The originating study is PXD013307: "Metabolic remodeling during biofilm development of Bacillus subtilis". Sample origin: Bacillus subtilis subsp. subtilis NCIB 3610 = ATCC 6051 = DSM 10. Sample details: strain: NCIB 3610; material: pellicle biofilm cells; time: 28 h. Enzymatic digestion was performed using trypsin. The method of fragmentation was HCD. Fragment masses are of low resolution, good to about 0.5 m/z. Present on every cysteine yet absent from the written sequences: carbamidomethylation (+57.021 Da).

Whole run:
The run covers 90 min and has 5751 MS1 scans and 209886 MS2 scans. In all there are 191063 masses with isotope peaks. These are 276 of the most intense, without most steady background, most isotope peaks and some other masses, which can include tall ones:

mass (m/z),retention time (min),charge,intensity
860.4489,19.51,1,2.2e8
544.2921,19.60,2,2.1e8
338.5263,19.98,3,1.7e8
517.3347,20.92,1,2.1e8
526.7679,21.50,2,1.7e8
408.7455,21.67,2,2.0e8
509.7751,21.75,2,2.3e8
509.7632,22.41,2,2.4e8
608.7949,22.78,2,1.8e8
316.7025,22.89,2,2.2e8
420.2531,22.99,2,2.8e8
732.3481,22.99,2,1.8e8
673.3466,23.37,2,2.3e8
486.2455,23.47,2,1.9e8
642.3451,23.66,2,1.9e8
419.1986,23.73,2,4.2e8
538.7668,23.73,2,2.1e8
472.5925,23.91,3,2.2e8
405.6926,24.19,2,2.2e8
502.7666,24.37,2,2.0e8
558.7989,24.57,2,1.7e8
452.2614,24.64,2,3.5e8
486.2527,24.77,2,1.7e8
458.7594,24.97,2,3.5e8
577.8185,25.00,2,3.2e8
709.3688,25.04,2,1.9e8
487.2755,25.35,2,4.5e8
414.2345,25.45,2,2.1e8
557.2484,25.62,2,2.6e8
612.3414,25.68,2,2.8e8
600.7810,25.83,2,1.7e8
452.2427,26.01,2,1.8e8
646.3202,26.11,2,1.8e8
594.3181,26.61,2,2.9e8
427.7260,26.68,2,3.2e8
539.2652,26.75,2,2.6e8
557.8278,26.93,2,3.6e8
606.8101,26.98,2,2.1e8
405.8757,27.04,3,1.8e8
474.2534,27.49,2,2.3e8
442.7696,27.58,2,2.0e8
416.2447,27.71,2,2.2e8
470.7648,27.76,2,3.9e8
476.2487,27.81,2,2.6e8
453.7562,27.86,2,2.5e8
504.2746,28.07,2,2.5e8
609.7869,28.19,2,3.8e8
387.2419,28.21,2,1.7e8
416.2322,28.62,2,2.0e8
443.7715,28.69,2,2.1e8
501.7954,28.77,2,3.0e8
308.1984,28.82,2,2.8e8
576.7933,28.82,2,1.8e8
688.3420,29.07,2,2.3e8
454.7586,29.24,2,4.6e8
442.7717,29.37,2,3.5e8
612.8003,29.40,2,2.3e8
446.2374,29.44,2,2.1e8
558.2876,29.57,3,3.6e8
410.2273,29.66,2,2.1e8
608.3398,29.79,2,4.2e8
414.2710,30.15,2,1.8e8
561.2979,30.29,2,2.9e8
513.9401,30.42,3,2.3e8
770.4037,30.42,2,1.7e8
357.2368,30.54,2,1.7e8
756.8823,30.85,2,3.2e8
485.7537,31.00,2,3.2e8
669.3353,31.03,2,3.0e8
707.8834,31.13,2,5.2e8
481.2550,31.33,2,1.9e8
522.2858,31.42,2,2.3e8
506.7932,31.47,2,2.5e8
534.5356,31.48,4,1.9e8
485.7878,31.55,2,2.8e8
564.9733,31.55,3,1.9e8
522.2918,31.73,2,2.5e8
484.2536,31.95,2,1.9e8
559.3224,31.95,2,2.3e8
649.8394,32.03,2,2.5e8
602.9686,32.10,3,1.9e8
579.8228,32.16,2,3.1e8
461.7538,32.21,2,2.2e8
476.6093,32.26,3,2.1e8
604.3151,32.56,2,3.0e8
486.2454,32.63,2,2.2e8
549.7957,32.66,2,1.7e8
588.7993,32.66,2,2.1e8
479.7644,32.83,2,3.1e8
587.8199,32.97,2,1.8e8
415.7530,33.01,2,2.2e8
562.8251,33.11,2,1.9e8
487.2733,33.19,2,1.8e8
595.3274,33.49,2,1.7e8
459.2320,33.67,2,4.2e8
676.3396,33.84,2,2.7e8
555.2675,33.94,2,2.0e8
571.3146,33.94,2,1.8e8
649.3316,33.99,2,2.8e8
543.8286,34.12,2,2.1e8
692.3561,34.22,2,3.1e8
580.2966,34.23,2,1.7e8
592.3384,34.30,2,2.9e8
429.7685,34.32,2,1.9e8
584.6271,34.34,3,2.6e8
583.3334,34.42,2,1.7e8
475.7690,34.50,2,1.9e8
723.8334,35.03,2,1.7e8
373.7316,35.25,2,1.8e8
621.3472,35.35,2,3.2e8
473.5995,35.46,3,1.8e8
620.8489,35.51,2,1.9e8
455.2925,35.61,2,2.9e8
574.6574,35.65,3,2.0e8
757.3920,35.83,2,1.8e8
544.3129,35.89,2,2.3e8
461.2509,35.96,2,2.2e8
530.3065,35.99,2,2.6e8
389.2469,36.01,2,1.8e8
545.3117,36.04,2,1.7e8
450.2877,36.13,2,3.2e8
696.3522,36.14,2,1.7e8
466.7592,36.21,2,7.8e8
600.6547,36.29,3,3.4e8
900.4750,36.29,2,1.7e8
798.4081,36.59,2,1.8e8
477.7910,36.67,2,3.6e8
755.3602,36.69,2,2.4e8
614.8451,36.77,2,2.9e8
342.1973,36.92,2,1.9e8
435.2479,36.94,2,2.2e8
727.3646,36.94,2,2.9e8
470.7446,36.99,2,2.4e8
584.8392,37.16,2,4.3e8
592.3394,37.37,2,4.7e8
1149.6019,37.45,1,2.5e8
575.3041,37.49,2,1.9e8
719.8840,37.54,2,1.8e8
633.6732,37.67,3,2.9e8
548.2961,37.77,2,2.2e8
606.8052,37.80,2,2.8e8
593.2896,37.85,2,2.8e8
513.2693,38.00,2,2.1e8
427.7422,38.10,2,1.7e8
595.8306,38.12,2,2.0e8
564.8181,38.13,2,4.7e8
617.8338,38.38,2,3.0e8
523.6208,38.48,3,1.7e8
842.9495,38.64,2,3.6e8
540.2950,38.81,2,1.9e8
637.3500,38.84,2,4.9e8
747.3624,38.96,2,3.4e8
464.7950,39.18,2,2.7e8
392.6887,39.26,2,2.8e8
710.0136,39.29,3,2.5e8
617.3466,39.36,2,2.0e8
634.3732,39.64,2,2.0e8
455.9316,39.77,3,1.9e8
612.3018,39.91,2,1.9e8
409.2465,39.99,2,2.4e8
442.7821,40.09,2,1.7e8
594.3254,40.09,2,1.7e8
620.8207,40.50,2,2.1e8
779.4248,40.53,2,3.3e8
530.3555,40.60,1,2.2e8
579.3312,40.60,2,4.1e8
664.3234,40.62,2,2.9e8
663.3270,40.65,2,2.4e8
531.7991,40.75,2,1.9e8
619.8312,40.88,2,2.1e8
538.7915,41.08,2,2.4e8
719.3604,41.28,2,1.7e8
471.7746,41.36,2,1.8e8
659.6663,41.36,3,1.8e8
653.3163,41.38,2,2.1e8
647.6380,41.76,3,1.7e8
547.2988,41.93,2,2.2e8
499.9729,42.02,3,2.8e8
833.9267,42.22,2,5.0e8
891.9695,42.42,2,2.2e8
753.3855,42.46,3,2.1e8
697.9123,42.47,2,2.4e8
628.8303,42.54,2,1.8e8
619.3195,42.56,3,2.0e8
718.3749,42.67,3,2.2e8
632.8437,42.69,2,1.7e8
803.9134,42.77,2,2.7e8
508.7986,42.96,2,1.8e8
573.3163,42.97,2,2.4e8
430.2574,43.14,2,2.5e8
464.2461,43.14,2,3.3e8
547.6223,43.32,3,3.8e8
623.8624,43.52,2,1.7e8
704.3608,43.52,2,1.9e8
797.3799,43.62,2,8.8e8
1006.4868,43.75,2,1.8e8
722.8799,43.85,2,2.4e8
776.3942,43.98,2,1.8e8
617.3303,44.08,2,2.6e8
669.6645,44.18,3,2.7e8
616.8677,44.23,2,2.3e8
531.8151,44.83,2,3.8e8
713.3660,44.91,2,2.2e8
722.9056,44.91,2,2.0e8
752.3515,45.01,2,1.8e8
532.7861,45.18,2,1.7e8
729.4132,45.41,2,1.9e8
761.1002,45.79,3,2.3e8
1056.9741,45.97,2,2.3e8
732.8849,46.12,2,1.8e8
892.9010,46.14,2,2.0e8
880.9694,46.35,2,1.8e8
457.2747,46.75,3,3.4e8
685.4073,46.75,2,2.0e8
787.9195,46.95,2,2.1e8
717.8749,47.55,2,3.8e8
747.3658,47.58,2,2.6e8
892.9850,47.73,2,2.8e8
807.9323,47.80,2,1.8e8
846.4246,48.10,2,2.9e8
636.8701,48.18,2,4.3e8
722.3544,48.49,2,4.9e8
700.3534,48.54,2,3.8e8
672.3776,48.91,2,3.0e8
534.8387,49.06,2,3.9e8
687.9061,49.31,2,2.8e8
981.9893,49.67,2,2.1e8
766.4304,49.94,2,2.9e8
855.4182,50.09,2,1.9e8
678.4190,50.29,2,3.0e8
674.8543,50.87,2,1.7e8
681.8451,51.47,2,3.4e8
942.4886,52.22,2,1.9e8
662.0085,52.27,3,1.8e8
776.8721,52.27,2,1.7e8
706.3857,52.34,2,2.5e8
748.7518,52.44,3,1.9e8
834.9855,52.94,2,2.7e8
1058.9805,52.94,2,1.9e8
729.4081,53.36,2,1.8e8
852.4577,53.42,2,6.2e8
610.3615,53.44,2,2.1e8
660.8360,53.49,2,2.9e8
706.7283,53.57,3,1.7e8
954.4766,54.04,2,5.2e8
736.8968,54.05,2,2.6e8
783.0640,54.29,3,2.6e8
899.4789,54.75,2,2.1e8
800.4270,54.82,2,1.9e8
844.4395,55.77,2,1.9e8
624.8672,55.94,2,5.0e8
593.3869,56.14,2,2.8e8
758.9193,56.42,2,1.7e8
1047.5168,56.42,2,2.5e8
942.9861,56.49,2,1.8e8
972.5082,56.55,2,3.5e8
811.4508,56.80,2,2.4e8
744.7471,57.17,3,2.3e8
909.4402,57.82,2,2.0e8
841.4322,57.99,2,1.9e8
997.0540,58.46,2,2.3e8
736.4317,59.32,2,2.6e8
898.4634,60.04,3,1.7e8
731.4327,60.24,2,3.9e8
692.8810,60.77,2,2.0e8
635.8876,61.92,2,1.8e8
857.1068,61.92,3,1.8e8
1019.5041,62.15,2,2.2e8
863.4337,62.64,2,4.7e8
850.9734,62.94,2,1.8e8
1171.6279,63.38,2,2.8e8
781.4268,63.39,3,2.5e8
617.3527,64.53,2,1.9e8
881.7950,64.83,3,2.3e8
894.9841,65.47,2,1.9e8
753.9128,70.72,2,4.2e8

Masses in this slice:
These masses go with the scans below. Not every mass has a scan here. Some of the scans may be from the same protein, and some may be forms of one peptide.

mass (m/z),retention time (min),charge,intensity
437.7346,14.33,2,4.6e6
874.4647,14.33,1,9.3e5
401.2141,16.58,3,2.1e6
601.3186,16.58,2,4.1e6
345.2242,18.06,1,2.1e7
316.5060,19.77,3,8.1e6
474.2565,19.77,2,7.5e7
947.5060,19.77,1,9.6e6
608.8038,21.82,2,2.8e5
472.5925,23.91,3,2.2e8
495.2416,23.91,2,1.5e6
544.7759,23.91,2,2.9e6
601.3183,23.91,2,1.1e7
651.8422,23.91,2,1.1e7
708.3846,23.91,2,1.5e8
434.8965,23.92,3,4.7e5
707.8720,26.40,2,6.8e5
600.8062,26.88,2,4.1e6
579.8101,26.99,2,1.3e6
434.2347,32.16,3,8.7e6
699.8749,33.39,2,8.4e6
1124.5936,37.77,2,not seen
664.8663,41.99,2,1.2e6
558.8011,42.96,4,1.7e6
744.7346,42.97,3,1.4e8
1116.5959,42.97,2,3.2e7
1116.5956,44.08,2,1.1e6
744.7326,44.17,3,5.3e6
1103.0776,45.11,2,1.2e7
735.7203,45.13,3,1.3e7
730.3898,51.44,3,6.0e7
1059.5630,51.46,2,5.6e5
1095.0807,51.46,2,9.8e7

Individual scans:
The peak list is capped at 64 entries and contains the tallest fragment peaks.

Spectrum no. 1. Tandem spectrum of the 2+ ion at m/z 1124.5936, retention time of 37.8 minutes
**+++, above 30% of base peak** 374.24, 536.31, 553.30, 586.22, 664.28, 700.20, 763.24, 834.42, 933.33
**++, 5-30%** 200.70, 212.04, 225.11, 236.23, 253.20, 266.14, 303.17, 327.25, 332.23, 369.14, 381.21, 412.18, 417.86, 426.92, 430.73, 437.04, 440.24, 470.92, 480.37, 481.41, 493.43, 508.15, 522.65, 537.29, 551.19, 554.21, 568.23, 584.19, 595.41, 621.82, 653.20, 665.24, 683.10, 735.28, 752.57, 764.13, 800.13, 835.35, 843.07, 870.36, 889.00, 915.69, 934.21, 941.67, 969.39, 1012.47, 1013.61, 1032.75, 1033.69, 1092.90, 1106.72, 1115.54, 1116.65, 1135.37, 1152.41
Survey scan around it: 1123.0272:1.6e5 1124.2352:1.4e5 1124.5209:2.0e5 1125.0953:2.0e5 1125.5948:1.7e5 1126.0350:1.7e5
Peptide call: ALVDHQVAVVGM(+15.99)AAAVNPDAGVK
Confidence in the match: 99%
Source protein: Phosphate-binding protein PstS (pstS, P46338)
Peaks accounted for: y6 (586.22), b7 (763.24), y7 (700.20), b6 (664.28), y4 (374.24), b5 (536.31), b8 (834.42), b9 (933.33), b7 isotope (764.13), y21^2 or b10 (1032.75), a5 (508.15), a7 (735.28), b8 isotope (835.35), b3-H2O (266.14), y3 (303.17), b6 isotope (665.24), p-H2O^2 (1115.54), b4-H2O (381.21), y9 (870.36), b9 isotope (934.21), y10 (941.67), y6-H2O (568.23), y11 (1012.47), b5 isotope (537.29)

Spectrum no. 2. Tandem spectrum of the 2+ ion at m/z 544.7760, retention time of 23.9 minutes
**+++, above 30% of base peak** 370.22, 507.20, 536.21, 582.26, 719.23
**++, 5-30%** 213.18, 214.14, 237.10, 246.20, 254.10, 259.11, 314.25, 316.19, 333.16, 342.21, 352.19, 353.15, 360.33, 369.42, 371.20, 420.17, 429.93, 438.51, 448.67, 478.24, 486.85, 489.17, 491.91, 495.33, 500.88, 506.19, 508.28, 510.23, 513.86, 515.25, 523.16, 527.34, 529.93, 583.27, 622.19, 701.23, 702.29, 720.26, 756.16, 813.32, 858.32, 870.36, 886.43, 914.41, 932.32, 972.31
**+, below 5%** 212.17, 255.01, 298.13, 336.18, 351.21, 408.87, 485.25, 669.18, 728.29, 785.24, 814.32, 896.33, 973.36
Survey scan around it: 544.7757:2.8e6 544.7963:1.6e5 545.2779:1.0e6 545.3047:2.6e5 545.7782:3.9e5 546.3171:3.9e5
Peptide call: VNRPDSSGTR
Confidence in the match: 99%
Source protein: Phosphate-binding protein PstS (pstS, P46338)
Peaks accounted for: y7 (719.23), y5 (507.20), b5 (582.26), p-H2O^2 (536.21), b3 (370.22), y7 isotope (720.26), y5^2 (254.10), b8 (813.32), b9 (914.41), a9 (886.43), b2 (214.14), y5 isotope (508.28), a3 (342.21), y7^2 (360.33), b5 isotope (583.27), b3-NH3 (353.15), y3 (333.16), y6 (622.19), y2-NH3 (259.11), y9^2 (495.33), y3-NH3 (316.19), y7-H2O (701.23), b3 isotope (371.20), y4 (420.17), y5-H2O (489.17), b3-H2O (352.19), b9-H2O (896.33), b8 isotope (814.32), b6 (669.18), a7 (728.29)

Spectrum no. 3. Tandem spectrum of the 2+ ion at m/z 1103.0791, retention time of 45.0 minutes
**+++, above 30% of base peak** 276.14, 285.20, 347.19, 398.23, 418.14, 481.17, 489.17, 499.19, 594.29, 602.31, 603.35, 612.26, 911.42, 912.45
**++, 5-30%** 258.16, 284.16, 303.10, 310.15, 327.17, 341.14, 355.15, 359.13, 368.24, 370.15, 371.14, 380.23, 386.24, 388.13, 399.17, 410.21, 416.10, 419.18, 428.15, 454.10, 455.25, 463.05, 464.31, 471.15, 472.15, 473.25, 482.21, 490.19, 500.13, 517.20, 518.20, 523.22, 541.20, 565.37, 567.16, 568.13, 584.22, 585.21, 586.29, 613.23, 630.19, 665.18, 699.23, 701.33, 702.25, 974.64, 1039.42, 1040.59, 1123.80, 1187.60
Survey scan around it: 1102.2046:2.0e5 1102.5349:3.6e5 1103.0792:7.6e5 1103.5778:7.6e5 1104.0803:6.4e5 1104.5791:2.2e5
Peptide call: ASGSLTISGSSAM(+15.99)QPLVLAAAEK
Confidence in the match: 99%
Source protein: Phosphate-binding protein PstS (pstS, P46338)
Peaks accounted for: y6 (602.31), y5 (489.17), b6-H2O (499.19), y9 (911.42), y4 (418.14), b5-H2O (398.23), y6 isotope (603.35), b7-H2O (612.26), y3 (347.19), y2 (276.14), y11^2 (594.29), y7 (701.33), b6 (517.20), y5 isotope (490.19), b4 (303.10), b6-H2O isotope (500.13), b7-H2O isotope (613.23), b5 (416.10), y4 isotope (419.18), a5 (388.13), b7 (630.19), y5-NH3 (472.15), y7 isotope (702.25), b8-H2O (699.23), y10 (1039.42)

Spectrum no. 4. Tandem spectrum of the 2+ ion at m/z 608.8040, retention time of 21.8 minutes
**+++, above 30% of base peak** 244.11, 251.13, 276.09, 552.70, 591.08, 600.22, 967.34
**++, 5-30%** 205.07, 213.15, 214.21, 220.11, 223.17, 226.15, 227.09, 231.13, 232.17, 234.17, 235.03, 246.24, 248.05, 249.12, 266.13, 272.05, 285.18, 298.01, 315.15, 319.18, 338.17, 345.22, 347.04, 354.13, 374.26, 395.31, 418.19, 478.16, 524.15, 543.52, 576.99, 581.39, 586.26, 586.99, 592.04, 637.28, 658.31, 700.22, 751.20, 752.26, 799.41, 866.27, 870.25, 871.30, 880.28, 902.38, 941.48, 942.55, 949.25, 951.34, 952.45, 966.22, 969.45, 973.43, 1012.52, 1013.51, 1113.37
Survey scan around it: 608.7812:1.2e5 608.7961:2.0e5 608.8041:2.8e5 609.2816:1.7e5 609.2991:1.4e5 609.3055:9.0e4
Relative to scan 1, this peptide measures about 1031.58 Da lighter. Recurring here: scan 1's y4, y6, y7, y10 and y11.
Peptide call: GM(+15.99)AAAVNPDAGVK
Confidence in the match: 99%
Source protein: Phosphate-binding protein PstS (pstS, P46338)
Peaks accounted for: p-H2O^2 (600.22), b3 (276.09), y7 (700.22), y8 (799.41), y4 (374.26), b2 (205.07), y6 (586.26), a3 (248.05), y11 (1012.52), y10 (941.48), b4 (347.04), a4 (319.18), b5 (418.19), y3-H2O (285.18), y10 isotope (942.55), y2 (246.24), y11 isotope (1013.51)

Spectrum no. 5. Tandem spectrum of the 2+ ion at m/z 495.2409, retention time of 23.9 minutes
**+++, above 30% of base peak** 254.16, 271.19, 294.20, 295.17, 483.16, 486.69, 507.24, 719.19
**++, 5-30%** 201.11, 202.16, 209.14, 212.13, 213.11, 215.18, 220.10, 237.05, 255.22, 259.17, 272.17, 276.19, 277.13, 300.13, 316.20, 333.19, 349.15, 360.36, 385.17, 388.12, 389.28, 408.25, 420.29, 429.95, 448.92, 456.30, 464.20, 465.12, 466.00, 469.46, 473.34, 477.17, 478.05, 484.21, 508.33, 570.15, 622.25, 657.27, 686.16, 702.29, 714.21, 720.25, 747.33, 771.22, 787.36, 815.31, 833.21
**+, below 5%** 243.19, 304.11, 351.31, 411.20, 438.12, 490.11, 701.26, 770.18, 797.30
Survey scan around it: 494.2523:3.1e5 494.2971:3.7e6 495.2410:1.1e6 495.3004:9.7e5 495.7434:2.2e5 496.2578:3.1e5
Compared with scan 2, this peptide measures about 99.07 Da lighter. The two peak together, so the shorter may have broken off the longer in the ion source. Shared peaks include scan 2's y3, y4, y5, y6, y7 and y7^2. Shifted by that mass: scan 2's b3 to 271.19 (b2 here), b5 to 483.16 (b4 here), b6 to 570.15 (b5 here), b8 to 714.21 (b7 here), b9 to 815.31 (b8 here).
Peptide call: NRPDSSGTR
Confidence in the match: 99%
Source protein: Phosphate-binding protein PstS (pstS, P46338)
Peaks accounted for: y7 (719.19), y5 (507.24), p-H2O^2 (486.69), y5^2 or b2-NH3 (254.16), b4 (483.16), b2 (271.19), y7^2 (360.36), y7 isotope (720.25), b7 (714.21), y6 (622.25), a8 (787.36), b8^2 (408.25), b8 (815.31), y5 isotope (508.33), b6 (657.27), y4 (420.29), y2 (276.19), b4 isotope (484.21), y2-NH3 (259.17), y3-NH3 (316.20), b5 (570.15), y3 (333.19), y7-NH3 (702.29), a2 (243.19), b8-H2O (797.30), y7-H2O (701.26), y5-NH3 (490.11)

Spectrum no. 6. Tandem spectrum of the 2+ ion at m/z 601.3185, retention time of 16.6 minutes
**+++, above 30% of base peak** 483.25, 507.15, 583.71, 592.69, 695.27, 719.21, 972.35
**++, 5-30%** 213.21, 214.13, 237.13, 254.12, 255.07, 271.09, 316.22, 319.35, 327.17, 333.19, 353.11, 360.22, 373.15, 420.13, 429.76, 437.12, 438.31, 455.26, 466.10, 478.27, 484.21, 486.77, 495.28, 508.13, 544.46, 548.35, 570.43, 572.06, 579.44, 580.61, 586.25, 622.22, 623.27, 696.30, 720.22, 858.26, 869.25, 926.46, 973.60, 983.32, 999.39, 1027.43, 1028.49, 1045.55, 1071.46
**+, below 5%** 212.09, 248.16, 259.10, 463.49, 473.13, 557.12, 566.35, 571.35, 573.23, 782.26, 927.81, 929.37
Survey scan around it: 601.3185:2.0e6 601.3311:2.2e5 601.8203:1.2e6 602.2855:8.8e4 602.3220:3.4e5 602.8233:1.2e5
Relative to scan 2, this peptide measures about 113.09 Da heavier. Shared peaks include scan 2's y3, y4, y5, y5^2, y6, y7, y7^2 and y9^2. Shifted by that mass: scan 2's b2 to 327.17 (b3 here), b3 to 483.25 (b4 here), b5 to 695.27 (b6 here), b6 to 782.26 (b7 here), b8 to 926.46 (b9 here).
Peptide call: LVNRPDSSGTR
Confidence in the match: 99%
Source protein: Phosphate-binding protein PstS (pstS, P46338)
Peaks accounted for: y5 (507.15), b6 (695.27), p-H2O^2 (592.69), y7 (719.21), y9-NH3 (972.35), b4 (483.25), b2 (213.21), b6 isotope (696.30), y5 isotope (508.13), b10 (1027.43), y7 isotope (720.22), b9 (926.46), y5^2 (254.12), a4 (455.26), y8^2 (438.31), y10-NH3 (1071.46), b4-NH3 (466.10), y4 (420.13), b10 isotope (1028.49), y6 (622.22), y9^2 (495.28), b3 (327.17), b4 isotope (484.21), y8-NH3 (858.26), y3 (333.19), y7^2 (360.22), b8 (869.25), y2-NH3 (259.10), b7 (782.26)

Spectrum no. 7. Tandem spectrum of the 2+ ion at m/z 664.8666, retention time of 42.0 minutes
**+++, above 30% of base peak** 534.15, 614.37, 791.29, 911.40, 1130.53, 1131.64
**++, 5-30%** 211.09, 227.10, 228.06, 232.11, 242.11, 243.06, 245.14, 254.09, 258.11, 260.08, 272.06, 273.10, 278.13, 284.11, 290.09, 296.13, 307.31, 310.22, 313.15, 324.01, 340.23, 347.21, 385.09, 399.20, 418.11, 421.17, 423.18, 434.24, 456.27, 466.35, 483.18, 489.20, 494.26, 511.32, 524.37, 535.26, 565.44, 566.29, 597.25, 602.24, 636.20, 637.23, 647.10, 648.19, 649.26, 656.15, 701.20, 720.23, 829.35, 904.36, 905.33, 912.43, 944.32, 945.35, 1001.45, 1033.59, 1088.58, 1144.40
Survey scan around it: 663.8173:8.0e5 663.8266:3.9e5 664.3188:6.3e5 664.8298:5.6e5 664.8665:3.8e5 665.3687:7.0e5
Against scan 3, the neutral mass is about 876.42 Da lighter. The peaks in common include that scan's y3, y5, y6 and y7.
Peptide call: SAMQPLVLAAAEK
Confidence in the match: 85%
Source protein: Phosphate-binding protein PstS (pstS, P46338)
Peaks accounted for: y9 or b9 (911.40), b3 (290.09), y6 (602.24), y5 (489.20), b4 or y4 (418.11), y9^2 (456.27), b3-H2O (272.06), y3 (347.21), y7 (701.20)

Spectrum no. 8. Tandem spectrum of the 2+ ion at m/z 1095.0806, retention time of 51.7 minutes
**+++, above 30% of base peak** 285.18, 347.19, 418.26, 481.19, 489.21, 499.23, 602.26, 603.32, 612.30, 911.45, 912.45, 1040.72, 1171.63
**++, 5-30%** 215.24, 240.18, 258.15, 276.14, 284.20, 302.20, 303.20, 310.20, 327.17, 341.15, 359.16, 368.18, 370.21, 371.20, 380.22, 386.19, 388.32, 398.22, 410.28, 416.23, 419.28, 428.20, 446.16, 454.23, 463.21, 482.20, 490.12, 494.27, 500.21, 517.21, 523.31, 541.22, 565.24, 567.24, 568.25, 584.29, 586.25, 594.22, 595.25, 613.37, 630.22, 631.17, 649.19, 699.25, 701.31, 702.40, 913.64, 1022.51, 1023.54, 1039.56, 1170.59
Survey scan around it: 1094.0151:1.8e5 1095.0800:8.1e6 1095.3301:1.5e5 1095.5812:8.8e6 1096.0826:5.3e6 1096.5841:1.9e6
Relative to scan 3, the neutral mass is about 16.00 Da lighter. Recurring here: that scan's y2, y3, y4, y5, y6, y7, y9 and y10.
Peptide call: ASGSLTISGSSAMQPLVLAAAEK
Confidence in the match: 99%
Source protein: Phosphate-binding protein PstS (pstS, P46338)
Peaks accounted for: y9 (911.45), y6 (602.26), b6-H2O (499.23), y5 (489.21), y4 (418.26), b7-H2O (612.30), y6 isotope (603.32), y3 (347.19), b5-H2O (398.22), b4 (303.20), b6 (517.21), y7 (701.31), b6-H2O isotope (500.21), y11 (1170.59), b7-H2O isotope (613.37), y10 (1039.56), b5 (416.23), y5 isotope (490.12), y2 (276.14), y6-H2O (584.29), y4 isotope (419.28), y10-NH3 (1022.51), b7 (630.22), y7 isotope (702.40)

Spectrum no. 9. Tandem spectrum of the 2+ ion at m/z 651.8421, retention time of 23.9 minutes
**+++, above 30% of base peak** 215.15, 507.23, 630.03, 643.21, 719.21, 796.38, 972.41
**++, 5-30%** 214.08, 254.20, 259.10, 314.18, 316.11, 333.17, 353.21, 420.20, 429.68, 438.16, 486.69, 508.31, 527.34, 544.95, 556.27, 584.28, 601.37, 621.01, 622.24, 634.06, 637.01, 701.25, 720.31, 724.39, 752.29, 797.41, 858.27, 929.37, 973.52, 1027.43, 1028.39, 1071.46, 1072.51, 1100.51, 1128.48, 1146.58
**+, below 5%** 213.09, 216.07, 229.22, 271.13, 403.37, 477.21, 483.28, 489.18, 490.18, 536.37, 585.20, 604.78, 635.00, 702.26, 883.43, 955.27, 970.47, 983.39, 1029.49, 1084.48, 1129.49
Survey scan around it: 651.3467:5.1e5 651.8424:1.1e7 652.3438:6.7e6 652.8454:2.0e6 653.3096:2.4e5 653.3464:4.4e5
Compared with scan 6, the neutral mass is about 101.05 Da heavier. Recurring here: that scan's y3, y4, y5, y6, y7 and y8^2. Moved by the same mass: that scan's b2 to 314.18 (b3 here), b4 to 584.28 (b5 here), b6 to 796.38 (b7 here), b7 to 883.43 (b8 here), b8 to 970.47 (b9 here).
Peptide call: TLVNRPDSSGTR
Confidence in the match: 99%
Source protein: Phosphate-binding protein PstS (pstS, P46338)
Peaks accounted for: y5 (507.23), y7 (719.21), b7 (796.38), b2 (215.15), p-H2O^2 (643.21), y9-NH3 (972.41), y10-NH3 (1071.46), b5 (584.28), b7 isotope (797.41), y7 isotope (720.31), y5 isotope (508.31), y10-NH3 isotope (1072.51), y6 (622.24), y10^2 (544.95), a11 (1100.51), b3 (314.18), b11 (1128.48), b10 (1027.43), y8-NH3 (858.27), y9-NH3 isotope (973.52), a5 (556.27), y4 (420.20), y2-NH3 (259.10), y3-NH3 (316.11), y11^2 (601.37), y8^2 (438.16), y7-H2O (701.25), y3 (333.17), b5 isotope (585.20), y5-H2O (489.18), b11 isotope (1129.49), b9 (970.47), b8 (883.43)

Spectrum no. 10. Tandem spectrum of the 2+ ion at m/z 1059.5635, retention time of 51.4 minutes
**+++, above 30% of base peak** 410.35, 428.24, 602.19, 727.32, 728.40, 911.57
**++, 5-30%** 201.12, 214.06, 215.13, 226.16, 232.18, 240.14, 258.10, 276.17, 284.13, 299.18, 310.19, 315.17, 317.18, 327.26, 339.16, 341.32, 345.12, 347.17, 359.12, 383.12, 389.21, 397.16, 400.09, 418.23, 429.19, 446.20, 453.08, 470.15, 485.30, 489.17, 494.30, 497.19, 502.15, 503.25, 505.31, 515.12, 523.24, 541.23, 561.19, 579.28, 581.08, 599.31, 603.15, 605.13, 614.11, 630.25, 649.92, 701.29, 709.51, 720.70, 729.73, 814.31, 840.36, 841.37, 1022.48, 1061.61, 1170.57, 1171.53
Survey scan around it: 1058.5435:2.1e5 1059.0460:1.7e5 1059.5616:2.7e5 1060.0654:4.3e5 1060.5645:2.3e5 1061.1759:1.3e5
Against scan 8, this peptide measures about 71.03 Da lighter. The peaks in common include scan 8's y2, y3, y4, y5, y6, y7, y9 and y11. Moved by the same mass: that scan's b4 to 232.18 (b3 here), b5 to 345.12 (b4 here), b6 to 446.20 (b5 here).
Peptide call: SGSLTISGSSAMQPLVLAAAEK
Confidence in the match: 99%
Source protein: Phosphate-binding protein PstS (pstS, P46338)
Peaks accounted for: y9 (911.57), b5-H2O (428.24), y6 (602.19), y4 (418.23), y5 (489.17), b6-H2O (541.23), b3-H2O (214.06), y11 (1170.57), b5 (446.20), b4-H2O (327.26), b3 (232.18), y2 (276.17), y3 (347.17), y2-H2O (258.10), y7 (701.29), y6 isotope (603.15), y11 isotope (1171.53), a4 (317.18), b4 (345.12), y10-NH3 (1022.48), b12-H2O (1061.61)

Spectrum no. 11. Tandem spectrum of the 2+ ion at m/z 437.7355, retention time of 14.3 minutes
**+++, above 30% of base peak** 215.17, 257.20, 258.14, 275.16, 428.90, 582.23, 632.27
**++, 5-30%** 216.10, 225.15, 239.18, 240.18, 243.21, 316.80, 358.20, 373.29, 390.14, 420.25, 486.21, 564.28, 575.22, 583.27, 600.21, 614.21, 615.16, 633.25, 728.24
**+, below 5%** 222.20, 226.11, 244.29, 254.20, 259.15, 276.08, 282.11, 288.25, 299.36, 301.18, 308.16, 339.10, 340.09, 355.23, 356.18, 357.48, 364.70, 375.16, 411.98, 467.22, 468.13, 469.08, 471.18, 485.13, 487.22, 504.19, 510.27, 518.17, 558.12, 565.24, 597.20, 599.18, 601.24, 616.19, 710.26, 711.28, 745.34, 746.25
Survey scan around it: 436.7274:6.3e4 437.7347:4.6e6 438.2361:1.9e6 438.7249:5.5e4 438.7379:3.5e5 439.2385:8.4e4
Peptide call: ELGGKDQK
Confidence in the match: 99%
Source protein: Phosphate-binding protein PstS (pstS, P46338)
Peaks accounted for: p-H2O^2 (428.90), y6 (632.27), a2 (215.17), b6-H2O (582.23), y2-NH3 (258.14), y2 (275.16), y2-H2O (257.20), y6^2 (316.80), b2-H2O (225.15), y7^2 (373.29), b6 (600.21), y6 isotope (633.25), b2 or b5^2 (243.21), y6-NH3 (615.16), y3 (390.14), y5 (575.22), y6-H2O (614.21), b7 (728.24), y7 (745.34), b7-H2O (710.26), b5-H2O (467.22), y4 (518.17), b6 isotope (601.24), b3-H2O (282.11), y6-NH3 isotope (616.19), y7 isotope (746.25), b4-H2O (339.10)

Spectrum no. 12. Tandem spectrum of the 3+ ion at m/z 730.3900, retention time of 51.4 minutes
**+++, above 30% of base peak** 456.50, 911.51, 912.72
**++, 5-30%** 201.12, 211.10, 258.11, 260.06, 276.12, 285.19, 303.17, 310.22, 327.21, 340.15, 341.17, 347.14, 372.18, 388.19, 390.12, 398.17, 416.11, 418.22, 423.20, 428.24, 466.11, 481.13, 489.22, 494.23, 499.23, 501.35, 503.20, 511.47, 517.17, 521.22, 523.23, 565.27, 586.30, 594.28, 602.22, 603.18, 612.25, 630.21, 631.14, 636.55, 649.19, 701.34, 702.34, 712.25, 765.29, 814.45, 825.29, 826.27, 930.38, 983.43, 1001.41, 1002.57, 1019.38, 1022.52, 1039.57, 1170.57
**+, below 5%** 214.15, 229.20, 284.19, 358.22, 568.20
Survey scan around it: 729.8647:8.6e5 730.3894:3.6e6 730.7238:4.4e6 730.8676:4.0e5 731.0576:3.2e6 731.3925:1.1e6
The same neutral mass as scan 8, at another charge and at about the same time. Shared peaks include scan 8's y3, y4, y5, y6, y7, y9, y10 and y11.
Peptide call: ASGSLTISGSSAMQPLVLAAAEK
Confidence in the match: 99%
Source protein: Phosphate-binding protein PstS (pstS, P46338)
Peaks accounted for: y9 (911.51), y9^2 (456.50), y7 (701.34), y6 (602.22), y5 (489.22), y4 (418.22), b12-H2O (1001.41), b7-H2O (612.25), y8 (814.45), y10-NH3 or b22^2 (1022.52), b6-H2O (499.23), y10 (1039.57), y7 isotope (702.34), y3 (347.14), y6 isotope (603.18), b7 (630.21), b11-H2O (930.38), y2-H2O (258.11), y11 (1170.57), b12-H2O isotope (1002.57), b4 (303.17), b12 (1019.38), y2 (276.12), b5 (416.11), b6 (517.17), b5-H2O (398.17)

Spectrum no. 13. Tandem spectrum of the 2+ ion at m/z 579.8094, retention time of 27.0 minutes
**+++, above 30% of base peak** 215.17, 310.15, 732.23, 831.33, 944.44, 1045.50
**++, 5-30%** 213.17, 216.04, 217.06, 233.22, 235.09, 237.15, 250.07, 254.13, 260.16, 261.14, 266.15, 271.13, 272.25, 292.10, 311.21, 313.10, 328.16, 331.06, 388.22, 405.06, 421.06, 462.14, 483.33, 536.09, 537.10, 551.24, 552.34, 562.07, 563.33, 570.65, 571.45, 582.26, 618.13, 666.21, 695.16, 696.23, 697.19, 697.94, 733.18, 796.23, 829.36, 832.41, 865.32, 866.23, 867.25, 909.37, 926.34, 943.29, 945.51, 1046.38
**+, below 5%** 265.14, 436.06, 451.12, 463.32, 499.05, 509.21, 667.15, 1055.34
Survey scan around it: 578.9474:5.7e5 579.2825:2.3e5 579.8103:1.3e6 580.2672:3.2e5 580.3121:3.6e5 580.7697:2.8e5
Peptide call: ITLVNRPDSSG
Confidence in the match: 99%
Source protein: Phosphate-binding protein PstS (pstS, P46338)
Peaks accounted for: y9 (944.44), y8 (831.33), y7 (732.23), b2 (215.17), y10 (1045.50), y8 isotope (832.41), y9 isotope (945.51), y7 isotope (733.18), y10 isotope (1046.38), y5 (462.14), y6 (618.13), y3 (250.07), b3 (328.16), y9-H2O (926.34), y5 isotope (463.32)

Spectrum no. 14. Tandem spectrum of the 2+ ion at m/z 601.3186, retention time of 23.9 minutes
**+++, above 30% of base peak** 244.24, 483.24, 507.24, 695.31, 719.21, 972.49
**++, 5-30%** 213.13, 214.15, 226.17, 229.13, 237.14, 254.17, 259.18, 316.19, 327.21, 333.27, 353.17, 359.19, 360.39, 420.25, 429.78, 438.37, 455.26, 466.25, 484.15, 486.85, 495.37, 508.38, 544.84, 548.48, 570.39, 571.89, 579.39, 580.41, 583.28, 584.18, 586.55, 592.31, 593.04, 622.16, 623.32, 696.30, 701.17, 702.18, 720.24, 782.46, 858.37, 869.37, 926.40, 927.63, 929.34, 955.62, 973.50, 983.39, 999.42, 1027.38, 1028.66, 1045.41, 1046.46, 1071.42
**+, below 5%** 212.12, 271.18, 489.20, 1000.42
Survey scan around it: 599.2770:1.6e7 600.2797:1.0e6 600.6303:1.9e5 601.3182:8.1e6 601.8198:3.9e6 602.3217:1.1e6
Same precursor as scan 6, but 7 min later. Shared peaks include that scan's y4, y5, y5^2, y6, y7, y7^2, y8^2 and y9^2.
Peptide call: LVNRPDSSGTR
Confidence in the match: 99%
Source protein: Phosphate-binding protein PstS (pstS, P46338)
Peaks accounted for: y5 (507.24), y7 (719.21), b6 (695.31), b4 (483.24), p-H2O^2 (592.31), b2 (213.13), y7 isotope (720.24), y5^2 (254.17), b6 isotope (696.30), y5 isotope (508.38), b9 (926.40), b10 (1027.38), a10 (999.42), a4 (455.26), y10-NH3 (1071.42), b4-NH3 (466.25), y8^2 (438.37), y2-NH3 (259.18), y10^2 (544.84), y7^2 (360.39), y8-NH3 (858.37), y9^2 (495.37), y6 (622.16), b7 (782.46), y3 (333.27), b4 isotope (484.15), b8 (869.37), y3-NH3 (316.19), y4 (420.25), y7-NH3 (702.18), y7-H2O (701.17), b3 (327.21), y5-H2O (489.20)

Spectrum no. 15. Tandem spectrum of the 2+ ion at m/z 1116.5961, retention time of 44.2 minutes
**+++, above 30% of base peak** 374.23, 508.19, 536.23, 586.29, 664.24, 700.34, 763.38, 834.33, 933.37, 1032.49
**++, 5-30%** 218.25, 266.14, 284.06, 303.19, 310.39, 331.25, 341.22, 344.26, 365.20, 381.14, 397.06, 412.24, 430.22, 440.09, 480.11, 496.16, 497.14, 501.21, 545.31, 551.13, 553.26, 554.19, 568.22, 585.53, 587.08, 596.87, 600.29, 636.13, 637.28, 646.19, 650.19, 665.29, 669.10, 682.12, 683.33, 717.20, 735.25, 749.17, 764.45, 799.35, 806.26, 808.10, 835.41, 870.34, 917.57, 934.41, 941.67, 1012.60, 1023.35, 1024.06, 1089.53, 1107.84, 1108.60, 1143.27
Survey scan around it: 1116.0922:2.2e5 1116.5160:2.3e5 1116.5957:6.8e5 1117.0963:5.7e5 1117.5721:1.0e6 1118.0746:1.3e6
Relative to scan 1, this peptide measures about 15.99 Da lighter. The peaks in common include that scan's b8, b9, y3, y4, y6, y7, y9 and y11.
Peptide call: ALVDHQVAVVGMAAAVNPDAGVK
Confidence in the match: 99%
Source protein: Phosphate-binding protein PstS (pstS, P46338)
Peaks accounted for: b6 (664.24), y6 (586.29), b8 (834.33), b7 (763.38), y7 (700.34), b9 (933.37), y4 (374.23), b10 (1032.49), b5 (536.23), p-H2O^2 (1107.84), y3 (303.19), y9 (870.34), y8 (799.35), b7 isotope (764.45), b3-H2O (266.14), y11 (1012.60), b4-H2O (381.14), b9 isotope (934.41), b3 (284.06), y7-NH3 (683.33), b11 (1089.53), b8 isotope (835.41), b6 isotope (665.29), y19^2 (917.57), b6-H2O (646.19)

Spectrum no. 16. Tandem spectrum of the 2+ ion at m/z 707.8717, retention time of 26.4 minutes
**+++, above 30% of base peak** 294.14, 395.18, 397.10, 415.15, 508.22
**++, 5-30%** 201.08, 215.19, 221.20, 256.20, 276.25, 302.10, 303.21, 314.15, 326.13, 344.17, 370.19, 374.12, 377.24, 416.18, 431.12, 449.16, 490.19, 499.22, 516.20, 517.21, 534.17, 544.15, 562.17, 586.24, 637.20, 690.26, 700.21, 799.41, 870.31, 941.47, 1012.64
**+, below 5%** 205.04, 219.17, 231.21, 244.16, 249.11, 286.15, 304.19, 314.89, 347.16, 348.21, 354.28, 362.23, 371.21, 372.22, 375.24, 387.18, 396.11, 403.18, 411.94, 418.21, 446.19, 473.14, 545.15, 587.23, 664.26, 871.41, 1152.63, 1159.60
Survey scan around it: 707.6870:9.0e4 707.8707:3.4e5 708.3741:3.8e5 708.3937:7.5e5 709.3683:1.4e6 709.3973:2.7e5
Relative to scan 4, this peptide measures about 198.14 Da heavier. Recurring here: that scan's y4, y6, y7, y8, y10 and y11. Moved by the same mass: that scan's b2 to 403.18 (b4 here).
Peptide call: VVGM(+15.99)AAAVNPDAGVK
Confidence in the match: 75%
Source protein: Phosphate-binding protein PstS (pstS, P46338), if the peptide is right
Peaks accounted for: y6 (586.24), y9 (870.31), y10 (941.47), y8 (799.41), y11 (1012.64), a6 (517.21), y7 (700.21), y3 (303.21), y4 (374.12), b3 (256.20), a5 (446.19), b13-NH3 (1152.63), b4 (403.18), y3-NH3 (286.15), y9 isotope (871.41), y12 (1159.60), y6 isotope (587.23)

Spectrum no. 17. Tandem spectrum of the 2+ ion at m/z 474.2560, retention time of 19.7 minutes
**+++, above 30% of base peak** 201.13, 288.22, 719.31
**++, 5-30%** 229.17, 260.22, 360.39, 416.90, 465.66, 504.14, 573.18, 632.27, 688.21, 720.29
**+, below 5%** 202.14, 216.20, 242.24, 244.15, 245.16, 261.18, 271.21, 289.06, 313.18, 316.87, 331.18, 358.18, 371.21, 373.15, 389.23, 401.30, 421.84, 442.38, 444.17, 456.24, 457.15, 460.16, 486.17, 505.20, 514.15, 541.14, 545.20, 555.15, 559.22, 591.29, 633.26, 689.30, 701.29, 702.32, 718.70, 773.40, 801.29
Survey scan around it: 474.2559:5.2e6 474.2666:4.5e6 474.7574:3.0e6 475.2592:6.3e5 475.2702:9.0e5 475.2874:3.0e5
Peptide call: DISKDELK
Confidence in the match: 99%
Source protein: Phosphate-binding protein PstS (pstS, P46338)
Peaks accounted for: a3 (288.22), a2 (201.13), y6 (719.31), y2 (260.22), y6 isotope (720.29), y6^2 (360.39), b2 (229.17), y4 (504.14), b6 (688.21), y5 (632.27), y6-H2O (701.29), y3-H2O (371.21), y3 (389.23), b5 (559.22), b6 isotope (689.30), y5 isotope (633.26), y4 isotope (505.20)

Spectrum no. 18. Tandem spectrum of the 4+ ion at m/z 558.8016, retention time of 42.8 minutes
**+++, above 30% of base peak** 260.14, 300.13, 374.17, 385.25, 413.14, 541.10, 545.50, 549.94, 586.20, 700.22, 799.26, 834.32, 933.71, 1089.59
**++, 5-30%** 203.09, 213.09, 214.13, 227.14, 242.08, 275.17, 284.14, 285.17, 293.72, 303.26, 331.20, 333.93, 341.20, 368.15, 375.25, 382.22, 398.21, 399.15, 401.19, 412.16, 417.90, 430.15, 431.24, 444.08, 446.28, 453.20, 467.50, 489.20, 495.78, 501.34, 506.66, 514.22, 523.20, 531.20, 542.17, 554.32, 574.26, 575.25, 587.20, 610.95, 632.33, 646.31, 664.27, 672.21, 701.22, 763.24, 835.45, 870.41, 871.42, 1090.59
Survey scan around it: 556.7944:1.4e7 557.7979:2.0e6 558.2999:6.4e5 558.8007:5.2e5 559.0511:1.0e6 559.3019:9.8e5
The same neutral mass as scan 15, in a different charge state. Recurring here: that scan's b8, b11, y3, y4, y6, y7, y8 and y9.
Peptide call: ALVDHQVAVVGMAAAVNPDAGVK
Confidence in the match: 99%
Source protein: Phosphate-binding protein PstS (pstS, P46338)
Peaks accounted for: y6 (586.20), b11^2 (545.50), y7 (700.22), b8 (834.32), y4 (374.17), b11 (1089.59), y8 (799.26), y9 (870.41), b7 (763.24), y3 (303.26), y7 isotope (701.22), y6 isotope (587.20), y6^2 (293.72), b9^2 (467.50), b8^2 (417.90), b13^2 or b6-H2O (646.31), b6 (664.27), b8 isotope (835.45), b11 isotope (1090.59), b7^2 (382.22), p-H2O^4 (554.32), b4 (399.15), b12^2 (610.95), b3 (284.14), y11^2 (506.66), y5 (489.20)

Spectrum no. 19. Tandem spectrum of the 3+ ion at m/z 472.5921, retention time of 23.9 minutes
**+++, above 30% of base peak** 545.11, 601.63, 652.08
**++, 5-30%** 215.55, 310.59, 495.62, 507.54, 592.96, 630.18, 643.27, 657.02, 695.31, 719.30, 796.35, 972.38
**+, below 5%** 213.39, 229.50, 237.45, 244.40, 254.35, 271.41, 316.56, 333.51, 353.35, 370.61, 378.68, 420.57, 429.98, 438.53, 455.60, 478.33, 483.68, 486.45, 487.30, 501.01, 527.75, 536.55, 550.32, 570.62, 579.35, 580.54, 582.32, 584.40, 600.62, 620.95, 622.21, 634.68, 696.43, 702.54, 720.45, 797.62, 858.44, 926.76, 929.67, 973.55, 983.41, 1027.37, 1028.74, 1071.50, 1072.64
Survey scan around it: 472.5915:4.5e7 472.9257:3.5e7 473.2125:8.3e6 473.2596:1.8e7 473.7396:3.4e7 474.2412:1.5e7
Compared with scan 9, the neutral mass is about 113.08 Da heavier. The two peak together, so the shorter may have broken off the longer in the ion source. The peaks in common include that scan's y5, y7, y8^2, y10^2 and y11^2.
Peptide call: ITLVNRPDSSGTR
Confidence in the match: 99%
Source protein: Phosphate-binding protein PstS (pstS, P46338)
Peaks accounted for: y11^2 (601.63), y12^2 (652.08), y10^2 (545.11), y9^2 (495.62), y5 (507.54), y7 (719.30), b2 (215.55), y12-H2O^2 (643.27), y7 isotope (720.45), y5^2 (254.35), y8^2 (438.53)

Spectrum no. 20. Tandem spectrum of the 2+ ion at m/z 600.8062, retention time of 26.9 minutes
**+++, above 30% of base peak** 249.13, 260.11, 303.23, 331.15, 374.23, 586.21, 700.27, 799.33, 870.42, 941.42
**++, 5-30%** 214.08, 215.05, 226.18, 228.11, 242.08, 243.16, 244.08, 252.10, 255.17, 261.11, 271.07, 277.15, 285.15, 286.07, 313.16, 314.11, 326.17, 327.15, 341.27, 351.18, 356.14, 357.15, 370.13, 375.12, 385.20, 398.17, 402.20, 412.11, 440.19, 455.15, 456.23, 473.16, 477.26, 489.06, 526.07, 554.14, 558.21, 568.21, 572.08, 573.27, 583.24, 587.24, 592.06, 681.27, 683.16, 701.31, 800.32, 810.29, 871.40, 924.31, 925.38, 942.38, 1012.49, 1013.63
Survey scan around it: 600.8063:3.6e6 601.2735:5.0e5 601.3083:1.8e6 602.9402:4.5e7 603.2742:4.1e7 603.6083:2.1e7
Against scan 4, the neutral mass is about 16.00 Da lighter. The peaks in common include that scan's y4, y6, y7, y8, y10 and y11. Moved by the same mass: scan 4's b3 to 260.11, b4 to 331.15, b5 to 402.20.
Peptide call: GMAAAVNPDAGVK
Confidence in the match: 99%
Source protein: Phosphate-binding protein PstS (pstS, P46338)
Peaks accounted for: y6 (586.21), y7 (700.27), b3 (260.11), y8 (799.33), y9 (870.42), y4 (374.23), y10 (941.42), y3 (303.23), b4 (331.15), y11 (1012.49), y9 isotope (871.40), y6 isotope (587.24), y8 isotope (800.32), y4-NH3 (357.15), y7 isotope (701.31), y3-H2O (285.15), b5 (402.20), y10 isotope (942.38), y2-H2O (228.11), y11 isotope (1013.63), y4 isotope (375.12), b4-NH3 (314.11), y4-H2O (356.14), y6-H2O (568.21), b4-H2O (313.16), b9-NH3 (810.29), a6 (473.16), b3-H2O (242.08)

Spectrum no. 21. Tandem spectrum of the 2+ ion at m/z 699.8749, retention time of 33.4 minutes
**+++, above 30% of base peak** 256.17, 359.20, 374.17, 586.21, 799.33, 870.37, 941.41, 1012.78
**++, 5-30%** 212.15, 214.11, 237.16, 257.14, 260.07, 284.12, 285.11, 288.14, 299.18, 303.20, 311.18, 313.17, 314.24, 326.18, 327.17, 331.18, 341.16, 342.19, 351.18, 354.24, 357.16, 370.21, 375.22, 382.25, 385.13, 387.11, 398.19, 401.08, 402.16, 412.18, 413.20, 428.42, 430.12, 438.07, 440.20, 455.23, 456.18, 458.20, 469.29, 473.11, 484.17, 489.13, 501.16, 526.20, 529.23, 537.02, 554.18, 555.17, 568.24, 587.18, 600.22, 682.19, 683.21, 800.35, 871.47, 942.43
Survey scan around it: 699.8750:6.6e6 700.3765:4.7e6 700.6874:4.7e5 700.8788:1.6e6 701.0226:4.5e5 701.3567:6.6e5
Compared with scan 20, this peptide measures about 198.14 Da heavier. Shared peaks include scan 20's y3, y4, y6, y8, y9 and y10. Moved by the same mass: that scan's b3 to 458.20 (b5 here), b4 to 529.23 (b6 here), b5 to 600.22 (b7 here).
Peptide call: VVGMAAAVNPDAGVK
Confidence in the match: 99%
Source protein: Phosphate-binding protein PstS (pstS, P46338)
Peaks accounted for: b3 (256.17), y6 (586.21), y10 (941.41), y9 (870.37), y4 (374.17), y8 (799.33), a4 (359.20), a5 (430.12), a6 (501.16), y10 isotope (942.43), y3 (303.20), y7-NH3 (683.21), y8 isotope (800.35), y9 isotope (871.47), y6 isotope (587.18), b5-H2O (440.20), y6-H2O (568.24), b7 (600.22), b5 (458.20), y5 (489.13), b4 (387.11), b6 (529.23), y4 isotope (375.22), y4-NH3 (357.16)

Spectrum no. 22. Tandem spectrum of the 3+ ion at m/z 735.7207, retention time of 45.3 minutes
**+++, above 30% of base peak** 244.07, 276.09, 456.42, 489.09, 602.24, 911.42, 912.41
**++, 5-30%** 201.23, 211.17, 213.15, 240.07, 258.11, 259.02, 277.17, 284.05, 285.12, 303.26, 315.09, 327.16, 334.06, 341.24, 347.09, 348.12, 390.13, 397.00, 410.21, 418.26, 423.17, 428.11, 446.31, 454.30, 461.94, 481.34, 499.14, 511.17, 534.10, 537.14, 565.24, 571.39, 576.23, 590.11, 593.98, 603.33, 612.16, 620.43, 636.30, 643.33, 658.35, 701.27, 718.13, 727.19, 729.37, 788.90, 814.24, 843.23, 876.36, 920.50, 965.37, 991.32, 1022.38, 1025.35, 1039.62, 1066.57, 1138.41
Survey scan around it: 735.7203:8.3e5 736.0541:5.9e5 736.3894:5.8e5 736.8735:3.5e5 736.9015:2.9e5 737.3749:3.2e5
Same neutral mass as scan 3, at another charge and at about the same time. Shared peaks include scan 3's y3, y4, y5, y6, y7, y9, y10 and y11^2.
Peptide call: ASGSLTISGSSAM(+15.99)QPLVLAAAEK
Confidence in the match: 99%
Source protein: Phosphate-binding protein PstS (pstS, P46338)
Peaks accounted for: y9 (911.42), y2 (276.09), y9 isotope (912.41), y9^2 (456.42), y6 (602.24), y5 (489.09), y2-H2O (258.11), b21^2 (965.37), y8 (814.24), b6-H2O (499.14), y4 (418.26), b7-H2O (612.16), y7 (701.27), y6 isotope (603.33), y10 (1039.62), y3 (347.09), b10-H2O (843.23), y11^2 (593.98)

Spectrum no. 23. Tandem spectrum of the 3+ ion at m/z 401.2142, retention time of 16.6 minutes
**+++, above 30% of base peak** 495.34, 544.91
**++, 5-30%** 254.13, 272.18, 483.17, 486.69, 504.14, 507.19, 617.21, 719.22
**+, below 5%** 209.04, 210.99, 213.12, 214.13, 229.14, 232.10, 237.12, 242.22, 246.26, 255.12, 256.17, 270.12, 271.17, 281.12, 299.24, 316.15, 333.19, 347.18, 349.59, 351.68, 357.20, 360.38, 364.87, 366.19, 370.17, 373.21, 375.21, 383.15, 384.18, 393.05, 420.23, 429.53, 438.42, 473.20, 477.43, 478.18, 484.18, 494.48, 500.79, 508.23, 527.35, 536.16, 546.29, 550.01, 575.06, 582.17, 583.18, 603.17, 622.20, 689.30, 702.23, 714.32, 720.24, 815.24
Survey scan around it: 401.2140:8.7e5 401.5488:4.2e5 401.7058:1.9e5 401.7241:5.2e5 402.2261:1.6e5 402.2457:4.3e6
Same neutral mass as scan 6, at another charge and at about the same time. Recurring here: that scan's y3, y4, y5, y5^2, y7, y7^2, y8^2 and y9^2.
Peptide call: LVNRPDSSGTR
Confidence in the match: 99%
Source protein: Phosphate-binding protein PstS (pstS, P46338)
Peaks accounted for: y9^2 (495.34), y10^2 (544.91), y7 (719.22), y9-NH3^2 or y9-H2O^2 (486.69), y5 (507.19), y5^2 (254.13), b4 (483.17), b2 (213.12), y7 isotope (720.24), y8^2 (438.42), y7^2 (360.38), y4 (420.23), y3 (333.19), a3 (299.24), y5 isotope (508.23), b4 isotope (484.18)

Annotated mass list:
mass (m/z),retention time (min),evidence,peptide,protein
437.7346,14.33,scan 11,ELGGKDQK,pstS
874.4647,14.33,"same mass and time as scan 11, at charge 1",ELGGKDQK,pstS
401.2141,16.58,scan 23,LVNRPDSSGTR,pstS
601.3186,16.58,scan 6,LVNRPDSSGTR,pstS
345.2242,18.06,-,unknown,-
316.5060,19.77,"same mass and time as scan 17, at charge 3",DISKDELK,pstS
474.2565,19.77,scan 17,DISKDELK,pstS
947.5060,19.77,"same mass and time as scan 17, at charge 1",DISKDELK,pstS
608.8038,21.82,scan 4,GM(+15.99)AAAVNPDAGVK,pstS
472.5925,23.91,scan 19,ITLVNRPDSSGTR,pstS
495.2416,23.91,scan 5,NRPDSSGTR,pstS
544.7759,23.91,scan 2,VNRPDSSGTR,pstS
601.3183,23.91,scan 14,LVNRPDSSGTR,pstS
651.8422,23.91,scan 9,TLVNRPDSSGTR,pstS
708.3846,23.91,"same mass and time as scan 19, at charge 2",ITLVNRPDSSGTR,pstS
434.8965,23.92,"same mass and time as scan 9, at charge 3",TLVNRPDSSGTR,pstS
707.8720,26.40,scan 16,VVGM(+15.99)AAAVNPDAGVK (uncertain),"pstS, if the peptide is right"
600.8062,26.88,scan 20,GMAAAVNPDAGVK,pstS
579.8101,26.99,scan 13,ITLVNRPDSSG,pstS
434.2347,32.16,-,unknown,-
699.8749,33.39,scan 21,VVGMAAAVNPDAGVK,pstS
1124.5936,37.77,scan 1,ALVDHQVAVVGM(+15.99)AAAVNPDAGVK,pstS
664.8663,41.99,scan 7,SAMQPLVLAAAEK,pstS
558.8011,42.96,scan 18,ALVDHQVAVVGMAAAVNPDAGVK,pstS
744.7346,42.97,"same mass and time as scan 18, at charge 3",ALVDHQVAVVGMAAAVNPDAGVK,pstS
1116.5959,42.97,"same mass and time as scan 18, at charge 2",ALVDHQVAVVGMAAAVNPDAGVK,pstS
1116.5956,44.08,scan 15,ALVDHQVAVVGMAAAVNPDAGVK,pstS
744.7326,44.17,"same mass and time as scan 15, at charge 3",ALVDHQVAVVGMAAAVNPDAGVK,pstS
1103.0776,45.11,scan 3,ASGSLTISGSSAM(+15.99)QPLVLAAAEK,pstS
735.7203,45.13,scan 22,ASGSLTISGSSAM(+15.99)QPLVLAAAEK,pstS
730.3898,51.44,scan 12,ASGSLTISGSSAMQPLVLAAAEK,pstS
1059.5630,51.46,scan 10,SGSLTISGSSAMQPLVLAAAEK,pstS
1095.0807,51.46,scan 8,ASGSLTISGSSAMQPLVLAAAEK,pstS

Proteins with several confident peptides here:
- Scans 1, 2, 3, 4, 5, 6, 7, 8, 9, 10, 11, 12, 13, 14, 15, 17, 18, 19, 20, 21, 22 and 23: 14 peptides of Phosphate-binding protein PstS (pstS, P46338). These scans cover residues 42-64, 112-142 and 154-174 of its 300 residues. Scan 16 may belong here too.